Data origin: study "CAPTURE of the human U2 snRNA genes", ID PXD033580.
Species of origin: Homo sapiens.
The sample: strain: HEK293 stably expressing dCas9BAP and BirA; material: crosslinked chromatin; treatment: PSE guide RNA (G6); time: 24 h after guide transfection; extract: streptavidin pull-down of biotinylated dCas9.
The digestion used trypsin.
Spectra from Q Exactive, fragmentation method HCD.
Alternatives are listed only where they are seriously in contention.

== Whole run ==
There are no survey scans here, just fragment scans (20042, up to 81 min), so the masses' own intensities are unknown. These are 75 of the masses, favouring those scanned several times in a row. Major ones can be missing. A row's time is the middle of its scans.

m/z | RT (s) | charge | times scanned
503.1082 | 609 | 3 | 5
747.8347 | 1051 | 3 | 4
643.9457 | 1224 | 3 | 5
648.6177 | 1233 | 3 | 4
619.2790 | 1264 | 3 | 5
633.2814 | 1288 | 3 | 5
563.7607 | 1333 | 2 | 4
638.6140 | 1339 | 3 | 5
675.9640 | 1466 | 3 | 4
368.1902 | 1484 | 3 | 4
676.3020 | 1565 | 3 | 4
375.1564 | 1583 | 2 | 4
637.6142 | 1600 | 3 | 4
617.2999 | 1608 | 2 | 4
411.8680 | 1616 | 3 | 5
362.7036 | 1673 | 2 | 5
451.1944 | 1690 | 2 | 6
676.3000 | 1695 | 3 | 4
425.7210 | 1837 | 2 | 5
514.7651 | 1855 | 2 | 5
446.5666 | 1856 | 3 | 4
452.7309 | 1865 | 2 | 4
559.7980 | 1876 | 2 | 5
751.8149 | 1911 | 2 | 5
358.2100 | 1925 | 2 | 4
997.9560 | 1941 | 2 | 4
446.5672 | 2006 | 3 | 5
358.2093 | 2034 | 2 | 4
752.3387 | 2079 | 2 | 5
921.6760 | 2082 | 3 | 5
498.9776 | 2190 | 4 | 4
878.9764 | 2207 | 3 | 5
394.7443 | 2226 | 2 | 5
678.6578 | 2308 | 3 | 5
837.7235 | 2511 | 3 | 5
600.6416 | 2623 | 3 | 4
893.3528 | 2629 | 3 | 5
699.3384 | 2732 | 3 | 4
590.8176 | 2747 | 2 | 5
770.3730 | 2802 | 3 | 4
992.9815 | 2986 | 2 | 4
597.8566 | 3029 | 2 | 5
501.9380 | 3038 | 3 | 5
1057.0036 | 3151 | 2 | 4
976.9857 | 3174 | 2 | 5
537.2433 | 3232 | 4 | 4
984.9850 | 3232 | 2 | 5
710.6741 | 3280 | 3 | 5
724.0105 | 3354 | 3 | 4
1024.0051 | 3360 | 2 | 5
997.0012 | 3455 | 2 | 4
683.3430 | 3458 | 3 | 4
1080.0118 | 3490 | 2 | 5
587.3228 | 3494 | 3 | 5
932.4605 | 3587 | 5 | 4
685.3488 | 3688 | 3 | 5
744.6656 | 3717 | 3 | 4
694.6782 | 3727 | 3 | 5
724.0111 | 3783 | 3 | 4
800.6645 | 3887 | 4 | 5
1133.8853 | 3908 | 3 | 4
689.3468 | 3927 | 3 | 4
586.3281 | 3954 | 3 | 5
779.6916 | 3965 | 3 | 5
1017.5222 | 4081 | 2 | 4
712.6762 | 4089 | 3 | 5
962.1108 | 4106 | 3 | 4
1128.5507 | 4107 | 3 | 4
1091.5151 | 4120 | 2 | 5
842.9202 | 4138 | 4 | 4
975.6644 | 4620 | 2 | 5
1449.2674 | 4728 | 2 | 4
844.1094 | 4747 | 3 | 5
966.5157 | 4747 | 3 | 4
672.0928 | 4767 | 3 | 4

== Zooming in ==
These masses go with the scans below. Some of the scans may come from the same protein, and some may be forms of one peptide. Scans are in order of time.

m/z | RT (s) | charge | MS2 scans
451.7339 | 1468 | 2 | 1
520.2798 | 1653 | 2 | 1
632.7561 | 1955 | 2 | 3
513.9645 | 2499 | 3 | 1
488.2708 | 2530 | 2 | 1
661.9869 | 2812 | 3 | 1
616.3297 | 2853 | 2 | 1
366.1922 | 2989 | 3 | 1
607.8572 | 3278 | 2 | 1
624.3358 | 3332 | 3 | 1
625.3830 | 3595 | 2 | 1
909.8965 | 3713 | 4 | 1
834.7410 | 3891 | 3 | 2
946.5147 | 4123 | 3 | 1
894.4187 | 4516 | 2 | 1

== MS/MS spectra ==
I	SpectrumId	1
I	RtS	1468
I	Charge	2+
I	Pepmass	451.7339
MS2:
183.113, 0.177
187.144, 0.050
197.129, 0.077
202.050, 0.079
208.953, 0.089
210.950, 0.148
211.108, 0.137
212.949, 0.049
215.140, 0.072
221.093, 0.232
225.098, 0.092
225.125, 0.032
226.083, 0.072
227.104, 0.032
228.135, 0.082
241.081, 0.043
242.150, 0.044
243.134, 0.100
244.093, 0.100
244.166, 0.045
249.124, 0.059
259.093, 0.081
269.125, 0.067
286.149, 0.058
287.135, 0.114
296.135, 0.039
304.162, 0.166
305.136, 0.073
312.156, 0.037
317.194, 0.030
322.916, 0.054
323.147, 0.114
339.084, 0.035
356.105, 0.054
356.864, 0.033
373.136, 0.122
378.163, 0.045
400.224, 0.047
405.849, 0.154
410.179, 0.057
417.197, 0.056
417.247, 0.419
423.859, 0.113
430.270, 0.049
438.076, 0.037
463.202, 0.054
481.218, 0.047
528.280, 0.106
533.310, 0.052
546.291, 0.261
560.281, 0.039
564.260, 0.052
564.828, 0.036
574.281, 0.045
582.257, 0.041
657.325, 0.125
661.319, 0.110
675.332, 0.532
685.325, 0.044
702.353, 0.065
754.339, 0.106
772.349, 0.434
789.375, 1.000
Ranking:
  INEEIER: very strong, 98%
From: Cullin-3 (CUL3, Q13618) (or a close relative)
Peak identities: [(211.108, "b2-NH3"), (215.140, "internal EI-CO"), (225.125, "internal EI-H2O"), (226.083, "internal NE-H2O"), (228.135, "b2"), (241.081, "internal EE-H2O"), (243.134, "internal EI"), (244.093, "internal NE"), (259.093, "internal EE"), (286.149, "y2-H2O"), (287.135, "y2-NH3"), (304.162, "y2"), (373.136, "internal NEE"), (400.224, "y3-NH3"), (417.247, "y3"), (528.280, "y4-H2O"), (546.291, "y4"), (657.325, "y5-H2O"), (675.332, "y5"), (772.349, "y6-NH3"), (789.375, "y6")]

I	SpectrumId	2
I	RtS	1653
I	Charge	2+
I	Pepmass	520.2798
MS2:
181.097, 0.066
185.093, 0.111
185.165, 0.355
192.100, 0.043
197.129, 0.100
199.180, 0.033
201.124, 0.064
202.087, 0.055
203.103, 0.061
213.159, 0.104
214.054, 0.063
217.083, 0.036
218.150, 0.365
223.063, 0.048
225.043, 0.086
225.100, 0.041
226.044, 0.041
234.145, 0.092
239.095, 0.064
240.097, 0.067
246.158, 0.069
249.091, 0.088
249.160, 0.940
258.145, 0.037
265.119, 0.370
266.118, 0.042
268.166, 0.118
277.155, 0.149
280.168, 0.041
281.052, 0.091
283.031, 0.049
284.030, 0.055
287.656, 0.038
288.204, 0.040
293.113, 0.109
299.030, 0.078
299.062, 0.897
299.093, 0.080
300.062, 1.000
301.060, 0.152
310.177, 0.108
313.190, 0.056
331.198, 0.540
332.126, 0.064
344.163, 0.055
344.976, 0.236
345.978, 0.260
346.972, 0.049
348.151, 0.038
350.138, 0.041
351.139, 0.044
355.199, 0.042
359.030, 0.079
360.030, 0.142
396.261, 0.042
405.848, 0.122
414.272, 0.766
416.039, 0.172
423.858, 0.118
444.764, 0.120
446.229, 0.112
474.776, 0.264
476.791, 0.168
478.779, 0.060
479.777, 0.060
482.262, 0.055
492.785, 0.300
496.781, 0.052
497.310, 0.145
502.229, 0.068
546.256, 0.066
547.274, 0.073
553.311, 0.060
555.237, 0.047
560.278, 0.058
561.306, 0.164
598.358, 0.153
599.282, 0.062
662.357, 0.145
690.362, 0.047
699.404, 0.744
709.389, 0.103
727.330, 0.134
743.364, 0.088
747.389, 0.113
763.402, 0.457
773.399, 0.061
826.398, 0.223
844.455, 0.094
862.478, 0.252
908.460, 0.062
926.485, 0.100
Ranking:
  LYTTM(ox)PVAK: very strong, 99%
From: Eukaryotic translation initiation factor 3 subunit L (EIF3L, Q9Y262)
Peak identities: [(201.124, "y2-NH3"), (218.150, "y2"), (249.160, "a2"), (268.166, "internal PVA"), (277.155, "b2"), (332.126, "internal TTM(ox)-H2O"), (344.163, "internal M(ox)PV"), (350.138, "internal TTM(ox)"), (396.261, "y4-H2O"), (414.272, "y4"), (497.310, "y5-CH4SO"), (561.306, "y5"), (598.358, "y6-CH4SO"), (662.357, "y6"), (699.404, "y7-CH4SO"), (763.402, "y7"), (908.460, "y8-H2O")]

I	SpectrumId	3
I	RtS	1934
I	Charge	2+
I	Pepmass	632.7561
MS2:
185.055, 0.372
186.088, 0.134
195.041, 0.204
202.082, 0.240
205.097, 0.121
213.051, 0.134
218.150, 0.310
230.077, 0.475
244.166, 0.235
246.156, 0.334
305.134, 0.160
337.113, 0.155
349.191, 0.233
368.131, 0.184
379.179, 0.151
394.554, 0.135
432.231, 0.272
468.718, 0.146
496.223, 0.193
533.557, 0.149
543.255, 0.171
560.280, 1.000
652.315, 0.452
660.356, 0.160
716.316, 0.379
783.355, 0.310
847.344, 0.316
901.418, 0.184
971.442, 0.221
Ranking:
  DNSTMGYM(ox)MAK: moderate, 80%
  DNSTMGYMM(ox)AK: very weak, 15%
Localization is not certain.
From: Heat shock protein HSP 90-beta (HSP90AB1, P08238) (or a close relative)
Peak identities (first sequence): [(202.082, "a2"), (213.051, "b2-NH3"), (218.150, "y2"), (230.077, "b2"), (349.191, "y3"), (432.231, "y4-CH4SO"), (496.223, "y4"), (652.315, "y6-CH4SO"), (716.316, "y6"), (783.355, "y7-CH4SO"), (847.344, "y7")]

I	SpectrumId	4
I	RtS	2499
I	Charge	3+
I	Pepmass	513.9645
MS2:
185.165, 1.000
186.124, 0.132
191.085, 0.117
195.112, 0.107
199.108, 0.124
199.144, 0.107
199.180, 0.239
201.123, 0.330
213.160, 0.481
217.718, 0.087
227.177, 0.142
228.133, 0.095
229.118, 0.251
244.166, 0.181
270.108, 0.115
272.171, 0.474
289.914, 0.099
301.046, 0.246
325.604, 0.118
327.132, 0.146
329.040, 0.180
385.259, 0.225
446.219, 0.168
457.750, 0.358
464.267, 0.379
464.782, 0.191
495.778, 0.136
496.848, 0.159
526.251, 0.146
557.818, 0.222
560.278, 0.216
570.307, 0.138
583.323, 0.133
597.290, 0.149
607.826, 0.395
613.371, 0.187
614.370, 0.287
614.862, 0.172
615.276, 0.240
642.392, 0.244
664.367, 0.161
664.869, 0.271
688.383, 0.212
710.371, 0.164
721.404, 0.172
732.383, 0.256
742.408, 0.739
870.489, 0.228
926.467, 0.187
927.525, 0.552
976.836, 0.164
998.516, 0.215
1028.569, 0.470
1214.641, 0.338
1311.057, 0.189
Ranking:
  VLLGETGKEK(succ)LPR: strong, 85%
  something else: very weak, 15%
From: Small ribosomal subunit protein uS17 (RPS11, P62280)
Peak identities: [(185.165, "a2"), (186.124, "internal GK"), (199.180, "internal LL-CO"), (213.160, "b2"), (227.177, "internal LL"), (272.171, "y2"), (385.259, "y3"), (464.267, "b9^2"), (570.307, "y9-H2O^2"), (607.826, "y10^2"), (613.371, "y4"), (664.367, "y11^2"), (742.408, "y5"), (870.489, "y6"), (927.525, "b9"), (1028.569, "y8"), (1214.641, "y10")]

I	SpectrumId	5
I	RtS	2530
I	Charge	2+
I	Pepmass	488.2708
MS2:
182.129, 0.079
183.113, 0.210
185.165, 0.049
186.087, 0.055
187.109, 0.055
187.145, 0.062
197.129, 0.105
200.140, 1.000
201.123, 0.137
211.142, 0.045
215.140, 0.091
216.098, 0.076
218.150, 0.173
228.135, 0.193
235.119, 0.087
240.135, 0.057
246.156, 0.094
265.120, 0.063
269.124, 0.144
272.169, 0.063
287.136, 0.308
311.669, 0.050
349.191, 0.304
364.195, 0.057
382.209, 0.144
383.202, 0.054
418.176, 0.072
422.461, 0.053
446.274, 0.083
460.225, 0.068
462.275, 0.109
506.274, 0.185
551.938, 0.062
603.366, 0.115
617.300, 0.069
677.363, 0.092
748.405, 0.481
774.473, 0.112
Ranking:
  NIANTLMAK: very strong, 99%
From: Pre-mRNA-processing factor 6 (PRPF6, O94906)
Peak identities: [(186.087, "internal AN"), (187.145, "internal TL-CO"), (197.129, "internal TL-H2O"), (200.140, "a2"), (201.123, "y2-NH3"), (215.140, "internal TL"), (216.098, "internal NT"), (218.150, "y2"), (228.135, "b2"), (269.124, "internal ANT-H2O"), (287.136, "internal ANT"), (349.191, "y3"), (460.225, "internal NTLM"), (462.275, "y4"), (677.363, "y6"), (748.405, "y7")]

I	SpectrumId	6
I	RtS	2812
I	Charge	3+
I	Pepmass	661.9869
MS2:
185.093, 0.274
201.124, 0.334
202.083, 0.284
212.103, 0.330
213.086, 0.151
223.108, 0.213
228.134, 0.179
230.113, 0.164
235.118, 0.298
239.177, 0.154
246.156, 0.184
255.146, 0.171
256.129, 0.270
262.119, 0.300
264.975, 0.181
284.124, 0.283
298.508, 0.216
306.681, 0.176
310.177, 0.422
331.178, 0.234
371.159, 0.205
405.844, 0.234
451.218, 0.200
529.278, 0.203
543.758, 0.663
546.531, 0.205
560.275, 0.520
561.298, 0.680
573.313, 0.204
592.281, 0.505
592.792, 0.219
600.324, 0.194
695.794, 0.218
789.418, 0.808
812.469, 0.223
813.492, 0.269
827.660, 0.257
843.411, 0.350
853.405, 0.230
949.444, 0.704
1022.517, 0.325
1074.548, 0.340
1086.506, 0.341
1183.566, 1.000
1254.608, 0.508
Ranking:
  SNPGGFGIAPHC(cam)LDEGTVR: strong, 90%
From: Centromere protein V (CENPV, Q7Z7K6)
Peak identities: [(201.124, "internal TV"), (202.083, "b2"), (212.103, "internal NP"), (235.118, "internal PH"), (262.119, "internal GGF"), (529.278, "internal PGGFGI"), (543.758, "y9^2"), (561.298, "y5"), (592.281, "y10^2"), (789.418, "y7"), (843.411, "y16^2"), (949.444, "y8"), (1086.506, "y9"), (1183.566, "y10"), (1254.608, "y11")]

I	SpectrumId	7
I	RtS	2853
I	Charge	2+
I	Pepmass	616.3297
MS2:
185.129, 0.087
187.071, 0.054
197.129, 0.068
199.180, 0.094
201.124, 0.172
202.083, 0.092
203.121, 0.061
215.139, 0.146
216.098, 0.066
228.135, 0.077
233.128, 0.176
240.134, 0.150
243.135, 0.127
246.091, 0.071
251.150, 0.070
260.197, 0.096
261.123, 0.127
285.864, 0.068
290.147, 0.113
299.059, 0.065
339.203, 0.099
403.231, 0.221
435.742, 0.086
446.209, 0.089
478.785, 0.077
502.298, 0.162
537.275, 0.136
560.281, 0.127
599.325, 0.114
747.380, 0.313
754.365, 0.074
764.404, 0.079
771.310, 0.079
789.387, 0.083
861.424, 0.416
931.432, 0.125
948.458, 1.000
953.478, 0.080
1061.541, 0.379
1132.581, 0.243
Ranking:
  VALSNMNVIDR: very strong, 99%
From: Puromycin-sensitive aminopeptidase (NPEPPS, P55786) (or a close relative)
Peak identities: [(185.129, "internal AL"), (201.124, "internal LS"), (202.083, "internal SN"), (246.091, "internal NM"), (290.147, "y2"), (403.231, "y3"), (446.209, "internal LSNM"), (502.298, "y4"), (747.380, "y6"), (861.424, "y7"), (931.432, "y8-NH3"), (948.458, "y8"), (1061.541, "y9"), (1132.581, "y10")]

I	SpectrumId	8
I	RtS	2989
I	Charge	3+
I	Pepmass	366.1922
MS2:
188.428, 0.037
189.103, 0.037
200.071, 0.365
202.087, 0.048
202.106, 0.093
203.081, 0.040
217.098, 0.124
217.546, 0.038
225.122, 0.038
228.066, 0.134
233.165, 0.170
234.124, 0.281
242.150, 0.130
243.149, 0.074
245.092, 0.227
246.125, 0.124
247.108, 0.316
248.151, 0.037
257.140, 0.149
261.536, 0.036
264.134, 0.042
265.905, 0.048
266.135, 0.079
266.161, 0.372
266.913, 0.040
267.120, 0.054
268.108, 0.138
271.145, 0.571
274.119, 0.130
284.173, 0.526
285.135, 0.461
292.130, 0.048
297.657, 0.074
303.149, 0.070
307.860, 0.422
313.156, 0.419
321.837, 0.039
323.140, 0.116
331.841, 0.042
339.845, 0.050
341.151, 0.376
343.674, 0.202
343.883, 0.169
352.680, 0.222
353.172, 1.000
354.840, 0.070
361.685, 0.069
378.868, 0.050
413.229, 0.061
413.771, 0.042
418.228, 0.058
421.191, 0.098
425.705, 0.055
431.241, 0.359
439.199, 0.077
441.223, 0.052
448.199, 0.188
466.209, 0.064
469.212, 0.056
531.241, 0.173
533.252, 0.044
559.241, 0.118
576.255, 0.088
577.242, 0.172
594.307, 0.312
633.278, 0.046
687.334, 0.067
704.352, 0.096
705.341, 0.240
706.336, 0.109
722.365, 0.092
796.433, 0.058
Ranking:
  NFIQYFHK: very strong, 99%
From: Eukaryotic translation initiation factor 3 subunit L (EIF3L, Q9Y262)
Peak identities: [(234.124, "a2"), (245.092, "b2-NH3"), (266.161, "y2-H2O"), (284.173, "y2"), (297.657, "y4^2"), (353.172, "y5-NH3^2"), (361.685, "y5^2"), (413.229, "y3-H2O"), (418.228, "y6^2"), (431.241, "y3"), (439.199, "internal QYF"), (448.199, "internal YFH"), (576.255, "internal QYFH"), (594.307, "y4"), (705.341, "y5-NH3"), (722.365, "y5")]

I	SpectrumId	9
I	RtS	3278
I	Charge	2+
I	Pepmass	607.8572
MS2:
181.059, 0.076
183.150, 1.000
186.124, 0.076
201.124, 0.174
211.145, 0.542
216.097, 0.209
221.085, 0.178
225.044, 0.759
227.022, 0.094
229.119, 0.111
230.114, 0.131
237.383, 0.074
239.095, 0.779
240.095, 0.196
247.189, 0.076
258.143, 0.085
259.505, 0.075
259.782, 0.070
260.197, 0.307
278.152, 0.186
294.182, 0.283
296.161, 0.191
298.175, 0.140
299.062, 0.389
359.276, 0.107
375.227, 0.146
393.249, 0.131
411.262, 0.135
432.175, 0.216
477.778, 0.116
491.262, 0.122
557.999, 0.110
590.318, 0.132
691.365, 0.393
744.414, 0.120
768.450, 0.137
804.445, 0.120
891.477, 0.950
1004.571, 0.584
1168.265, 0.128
Ranking:
  LPISLTNTDLK: very strong, 99%
From: Mediator of RNA polymerase II transcription subunit 16 (MED16, Q9Y2X0)
Peak identities: [(183.150, "a2"), (201.124, "internal IS"), (211.145, "b2"), (216.097, "internal TN"), (229.119, "internal DL"), (260.197, "y2"), (298.175, "internal PIS"), (375.227, "y3"), (393.249, "b4-H2O"), (411.262, "b4"), (432.175, "internal TNTD"), (590.318, "y5"), (691.365, "y6"), (804.445, "y7"), (891.477, "y8"), (1004.571, "y9")]

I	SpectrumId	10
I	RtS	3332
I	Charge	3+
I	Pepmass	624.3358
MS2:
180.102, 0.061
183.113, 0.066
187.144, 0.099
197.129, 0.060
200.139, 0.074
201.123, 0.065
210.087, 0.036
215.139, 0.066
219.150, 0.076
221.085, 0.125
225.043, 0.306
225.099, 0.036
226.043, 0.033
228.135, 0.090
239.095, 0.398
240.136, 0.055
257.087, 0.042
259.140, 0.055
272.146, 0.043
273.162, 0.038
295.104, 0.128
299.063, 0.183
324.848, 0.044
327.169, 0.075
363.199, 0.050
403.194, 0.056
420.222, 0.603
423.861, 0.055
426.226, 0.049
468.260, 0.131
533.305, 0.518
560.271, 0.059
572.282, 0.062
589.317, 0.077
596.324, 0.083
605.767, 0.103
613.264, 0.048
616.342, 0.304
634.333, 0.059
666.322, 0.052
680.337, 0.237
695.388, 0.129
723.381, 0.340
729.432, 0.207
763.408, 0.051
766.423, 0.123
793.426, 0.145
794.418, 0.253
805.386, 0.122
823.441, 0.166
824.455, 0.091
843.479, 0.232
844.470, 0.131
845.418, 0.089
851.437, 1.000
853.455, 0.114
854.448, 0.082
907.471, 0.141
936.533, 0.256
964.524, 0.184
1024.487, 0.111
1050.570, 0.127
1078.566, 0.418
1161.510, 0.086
Ranking:
  (pyro)-QISRPSAAGINLM(ox)IGSTR: very strong, 99%
From: ATP-dependent RNA helicase A (DHX9, Q08211)
Peak identities: [(183.113, "internal IS-H2O"), (197.129, "a2"), (200.139, "internal IN-CO"), (201.123, "internal IS"), (228.135, "internal IN"), (259.140, "y2-NH3"), (327.169, "internal PSAA"), (363.199, "y3"), (403.194, "y4-NH3"), (420.222, "y4"), (426.226, "b9^2"), (468.260, "b4"), (533.305, "y5"), (596.324, "b12^2"), (616.342, "y6-CH4SO"), (634.333, "b6-H2O"), (680.337, "y6"), (695.388, "a7"), (723.381, "b7"), (729.432, "y7-CH4SO"), (766.423, "a8"), (793.426, "y7"), (794.418, "b8"), (823.441, "a9"), (851.437, "b9"), (907.471, "y8"), (936.533, "a10"), (964.524, "b10"), (1050.570, "a11"), (1078.566, "b11")]

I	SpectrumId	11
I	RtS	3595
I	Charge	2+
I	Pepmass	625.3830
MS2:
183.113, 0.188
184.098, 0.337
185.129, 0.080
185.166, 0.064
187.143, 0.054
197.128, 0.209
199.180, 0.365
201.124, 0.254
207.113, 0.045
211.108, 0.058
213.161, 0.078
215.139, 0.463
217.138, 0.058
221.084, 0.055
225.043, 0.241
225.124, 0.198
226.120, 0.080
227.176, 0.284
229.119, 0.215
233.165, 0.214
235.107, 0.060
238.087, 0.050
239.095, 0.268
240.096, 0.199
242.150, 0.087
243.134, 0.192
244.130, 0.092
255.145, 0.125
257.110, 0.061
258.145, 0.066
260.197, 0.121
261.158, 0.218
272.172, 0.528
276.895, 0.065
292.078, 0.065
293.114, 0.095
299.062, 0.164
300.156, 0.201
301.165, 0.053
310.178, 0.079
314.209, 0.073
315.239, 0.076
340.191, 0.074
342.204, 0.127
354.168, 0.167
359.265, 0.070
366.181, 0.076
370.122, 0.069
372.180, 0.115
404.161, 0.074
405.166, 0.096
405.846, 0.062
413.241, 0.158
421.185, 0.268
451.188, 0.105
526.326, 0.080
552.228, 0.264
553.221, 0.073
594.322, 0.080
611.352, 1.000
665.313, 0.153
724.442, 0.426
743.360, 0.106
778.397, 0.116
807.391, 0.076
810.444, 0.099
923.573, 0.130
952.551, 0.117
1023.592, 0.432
Ranking:
  ILAK(succ)LPIEPR: strong, 90%
From: ATP-dependent RNA helicase A (DHX9, Q08211)
Peak identities: [(199.180, "a2"), (227.176, "b2"), (255.145, "y2-NH3"), (272.172, "y2"), (340.191, "internal PIE"), (413.241, "internal LAK(succ)"), (526.326, "b4"), (594.322, "y5-NH3"), (611.352, "y5"), (724.442, "y6"), (952.551, "y7"), (1023.592, "y8")]

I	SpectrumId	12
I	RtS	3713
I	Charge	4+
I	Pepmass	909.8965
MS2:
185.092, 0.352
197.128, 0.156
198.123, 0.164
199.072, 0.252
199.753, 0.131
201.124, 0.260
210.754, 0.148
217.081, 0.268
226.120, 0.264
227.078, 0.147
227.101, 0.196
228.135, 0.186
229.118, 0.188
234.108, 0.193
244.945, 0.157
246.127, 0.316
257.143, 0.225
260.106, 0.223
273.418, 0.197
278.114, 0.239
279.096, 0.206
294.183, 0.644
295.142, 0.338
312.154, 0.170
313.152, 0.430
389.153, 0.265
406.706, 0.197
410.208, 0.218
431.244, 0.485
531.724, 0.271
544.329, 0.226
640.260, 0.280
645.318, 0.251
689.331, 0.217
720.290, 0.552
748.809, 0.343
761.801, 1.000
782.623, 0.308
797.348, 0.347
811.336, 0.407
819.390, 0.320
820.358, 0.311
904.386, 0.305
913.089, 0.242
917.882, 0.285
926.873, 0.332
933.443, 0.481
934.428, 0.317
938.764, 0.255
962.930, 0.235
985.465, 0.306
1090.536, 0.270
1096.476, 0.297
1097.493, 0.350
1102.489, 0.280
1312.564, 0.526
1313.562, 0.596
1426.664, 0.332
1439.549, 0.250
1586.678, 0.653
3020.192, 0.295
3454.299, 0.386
Ranking:
  SPQPPVEEEDEHFDDTVVC(cam)LDTYN(deam)C(cam)DLHFK: strong, 85%
  something else: very weak, 15%
From: Heterogeneous nuclear ribonucleoprotein U (HNRNPU, Q00839)
Peak identities: [(185.092, "b2"), (294.183, "y2"), (295.142, "b3-H2O"), (313.152, "b3"), (389.153, "internal C(cam)LD"), (410.208, "b4"), (431.244, "y3"), (544.329, "y4"), (819.390, "y6"), (917.882, "b16-H2O^2"), (934.428, "y15-H2O^2"), (1097.493, "y8"), (1313.562, "y10"), (1586.678, "y12")]

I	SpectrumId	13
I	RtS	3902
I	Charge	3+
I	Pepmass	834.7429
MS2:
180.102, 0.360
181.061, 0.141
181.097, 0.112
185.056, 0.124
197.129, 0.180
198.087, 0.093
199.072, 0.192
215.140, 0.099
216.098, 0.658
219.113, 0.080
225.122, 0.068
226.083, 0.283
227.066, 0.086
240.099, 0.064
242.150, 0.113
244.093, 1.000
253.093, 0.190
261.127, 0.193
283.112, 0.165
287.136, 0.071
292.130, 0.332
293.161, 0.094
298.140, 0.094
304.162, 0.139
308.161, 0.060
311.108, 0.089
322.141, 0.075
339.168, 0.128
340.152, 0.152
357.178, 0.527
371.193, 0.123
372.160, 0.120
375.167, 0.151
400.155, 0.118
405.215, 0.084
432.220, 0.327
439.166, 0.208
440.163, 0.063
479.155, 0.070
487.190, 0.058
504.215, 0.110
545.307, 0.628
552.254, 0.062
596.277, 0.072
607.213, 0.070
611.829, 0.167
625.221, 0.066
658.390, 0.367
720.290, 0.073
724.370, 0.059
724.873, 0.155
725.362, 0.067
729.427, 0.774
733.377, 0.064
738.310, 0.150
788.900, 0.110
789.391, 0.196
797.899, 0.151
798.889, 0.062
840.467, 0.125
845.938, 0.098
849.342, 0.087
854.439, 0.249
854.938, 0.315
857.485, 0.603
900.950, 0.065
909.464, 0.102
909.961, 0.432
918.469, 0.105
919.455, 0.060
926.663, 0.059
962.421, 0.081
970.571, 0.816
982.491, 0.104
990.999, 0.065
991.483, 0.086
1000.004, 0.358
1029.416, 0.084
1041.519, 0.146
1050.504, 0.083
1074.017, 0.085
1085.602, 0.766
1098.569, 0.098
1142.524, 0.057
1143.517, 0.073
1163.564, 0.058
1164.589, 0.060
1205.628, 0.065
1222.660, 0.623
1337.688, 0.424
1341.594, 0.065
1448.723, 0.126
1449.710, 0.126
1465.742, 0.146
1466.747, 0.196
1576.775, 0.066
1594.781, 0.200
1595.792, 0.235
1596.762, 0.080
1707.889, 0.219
Ranking:
  NELM(ox)YQLEQDHDLQAILQER: very strong, 99%
From: ATP-dependent RNA helicase A (DHX9, Q08211)
Peak identities: [(216.098, "a2"), (226.083, "b2-H2O"), (227.066, "b2-NH3"), (242.150, "internal QL"), (244.093, "b2"), (253.093, "internal DH"), (261.127, "internal LM(ox)"), (283.112, "internal M(ox)Y-CO"), (287.136, "y2-NH3"), (292.130, "internal YQ"), (304.162, "y2"), (311.108, "internal M(ox)Y"), (339.168, "b3-H2O"), (340.152, "b3-NH3"), (357.178, "b3"), (371.193, "internal QLE"), (405.215, "internal YQL"), (432.220, "y3"), (439.166, "internal M(ox)YQ"), (487.190, "b4-NH3"), (504.215, "b4"), (545.307, "y4"), (552.254, "internal LM(ox)YQ"), (611.829, "y10^2"), (658.390, "y5"), (724.370, "y12-H2O^2"), (729.427, "y6"), (733.377, "y12^2"), (788.900, "y13-H2O^2"), (789.391, "y13-NH3^2"), (797.899, "y13^2"), (840.467, "y7-NH3"), (854.439, "y14^2"), (854.938, "y14^2 isotope"), (857.485, "y7"), (909.464, "y15-H2O^2"), (909.961, "y15-NH3^2"), (918.469, "y15^2"), (970.571, "y8"), (990.999, "y16-H2O^2"), (991.483, "y16-NH3^2"), (1000.004, "y16^2"), (1085.602, "y9"), (1205.628, "y10-NH3"), (1222.660, "y10"), (1337.688, "y11"), (1448.723, "y12-NH3"), (1465.742, "y12"), (1466.747, "y12 isotope"), (1576.775, "y13-H2O"), (1594.781, "y13"), (1595.792, "y13 isotope"), (1707.889, "y14")]

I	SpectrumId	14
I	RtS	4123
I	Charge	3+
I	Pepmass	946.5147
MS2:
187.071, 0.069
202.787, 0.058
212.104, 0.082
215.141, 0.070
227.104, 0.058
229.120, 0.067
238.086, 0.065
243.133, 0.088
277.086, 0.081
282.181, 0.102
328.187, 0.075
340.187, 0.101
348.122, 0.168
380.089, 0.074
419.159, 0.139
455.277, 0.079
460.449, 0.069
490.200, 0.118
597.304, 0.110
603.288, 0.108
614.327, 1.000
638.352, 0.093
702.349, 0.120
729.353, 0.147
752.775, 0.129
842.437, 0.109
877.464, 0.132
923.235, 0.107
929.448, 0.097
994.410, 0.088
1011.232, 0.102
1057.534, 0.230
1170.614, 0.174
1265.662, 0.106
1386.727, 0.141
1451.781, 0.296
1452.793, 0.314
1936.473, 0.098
Ranking:
  AAM(ox)EALVVEVTKQPAIISQLDPVNER: strong, 90%
From: ATP-dependent RNA helicase A (DHX9, Q08211)
Peak identities: [(229.120, "internal VE"), (277.086, "internal M(ox)E"), (282.181, "internal PAI"), (328.187, "internal VVE"), (348.122, "internal AM(ox)E"), (419.159, "b4"), (490.200, "b5"), (597.304, "y5-NH3"), (603.288, "b6"), (614.327, "y5"), (638.352, "b7-CH4SO"), (702.349, "b7"), (729.353, "y6"), (842.437, "y7"), (1057.534, "y9"), (1170.614, "y10"), (1386.727, "b13"), (1451.781, "y13"), (1452.793, "y13 isotope")]

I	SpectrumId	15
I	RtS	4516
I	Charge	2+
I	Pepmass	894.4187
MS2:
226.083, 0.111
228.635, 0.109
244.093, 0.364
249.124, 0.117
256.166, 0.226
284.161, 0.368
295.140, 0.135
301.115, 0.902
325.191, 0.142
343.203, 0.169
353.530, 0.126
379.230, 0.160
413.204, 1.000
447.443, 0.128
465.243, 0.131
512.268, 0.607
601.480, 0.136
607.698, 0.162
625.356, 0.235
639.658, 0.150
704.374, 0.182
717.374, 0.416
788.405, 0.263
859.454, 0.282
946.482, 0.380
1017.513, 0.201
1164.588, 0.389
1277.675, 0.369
Ranking: none found

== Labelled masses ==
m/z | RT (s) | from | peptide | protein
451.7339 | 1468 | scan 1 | INEEIER | CUL3 (or a close relative)
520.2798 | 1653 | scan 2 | LYTTM(ox)PVAK | EIF3L
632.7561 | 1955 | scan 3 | DNSTMGYM(ox)MAK (site uncertain) | HSP90AB1 (or a close relative)
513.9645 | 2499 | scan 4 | VLLGETGKEK(succ)LPR | RPS11
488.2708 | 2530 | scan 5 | NIANTLMAK | PRPF6
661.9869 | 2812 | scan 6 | SNPGGFGIAPHC(cam)LDEGTVR | CENPV
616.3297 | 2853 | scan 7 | VALSNMNVIDR | NPEPPS (or a close relative)
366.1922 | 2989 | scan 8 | NFIQYFHK | EIF3L
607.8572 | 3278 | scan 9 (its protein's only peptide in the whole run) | LPISLTNTDLK | MED16 (rests on one peptide)
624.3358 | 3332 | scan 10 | (pyro)-QISRPSAAGINLM(ox)IGSTR | DHX9
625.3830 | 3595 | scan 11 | ILAK(succ)LPIEPR | DHX9
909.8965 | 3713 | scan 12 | SPQPPVEEEDEHFDDTVVC(cam)LDTYN(deam)C(cam)DLHFK | HNRNPU
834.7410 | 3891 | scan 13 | NELM(ox)YQLEQDHDLQAILQER | DHX9
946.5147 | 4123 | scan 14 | AAM(ox)EALVVEVTKQPAIISQLDPVNER | DHX9
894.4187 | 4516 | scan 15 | no label | -

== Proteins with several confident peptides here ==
- Scans 2 and 8: 2 peptides of Eukaryotic translation initiation factor 3 subunit L (EIF3L, Q9Y262). These scans cover residues 54-61 and 466-474 of its 564 residues.
- Scans 10, 11, 13 and 14: 4 peptides of ATP-dependent RNA helicase A (DHX9, Q08211). These scans cover residues 366-385, 854-863, 1105-1130 and 1137-1154 of its 1270 residues.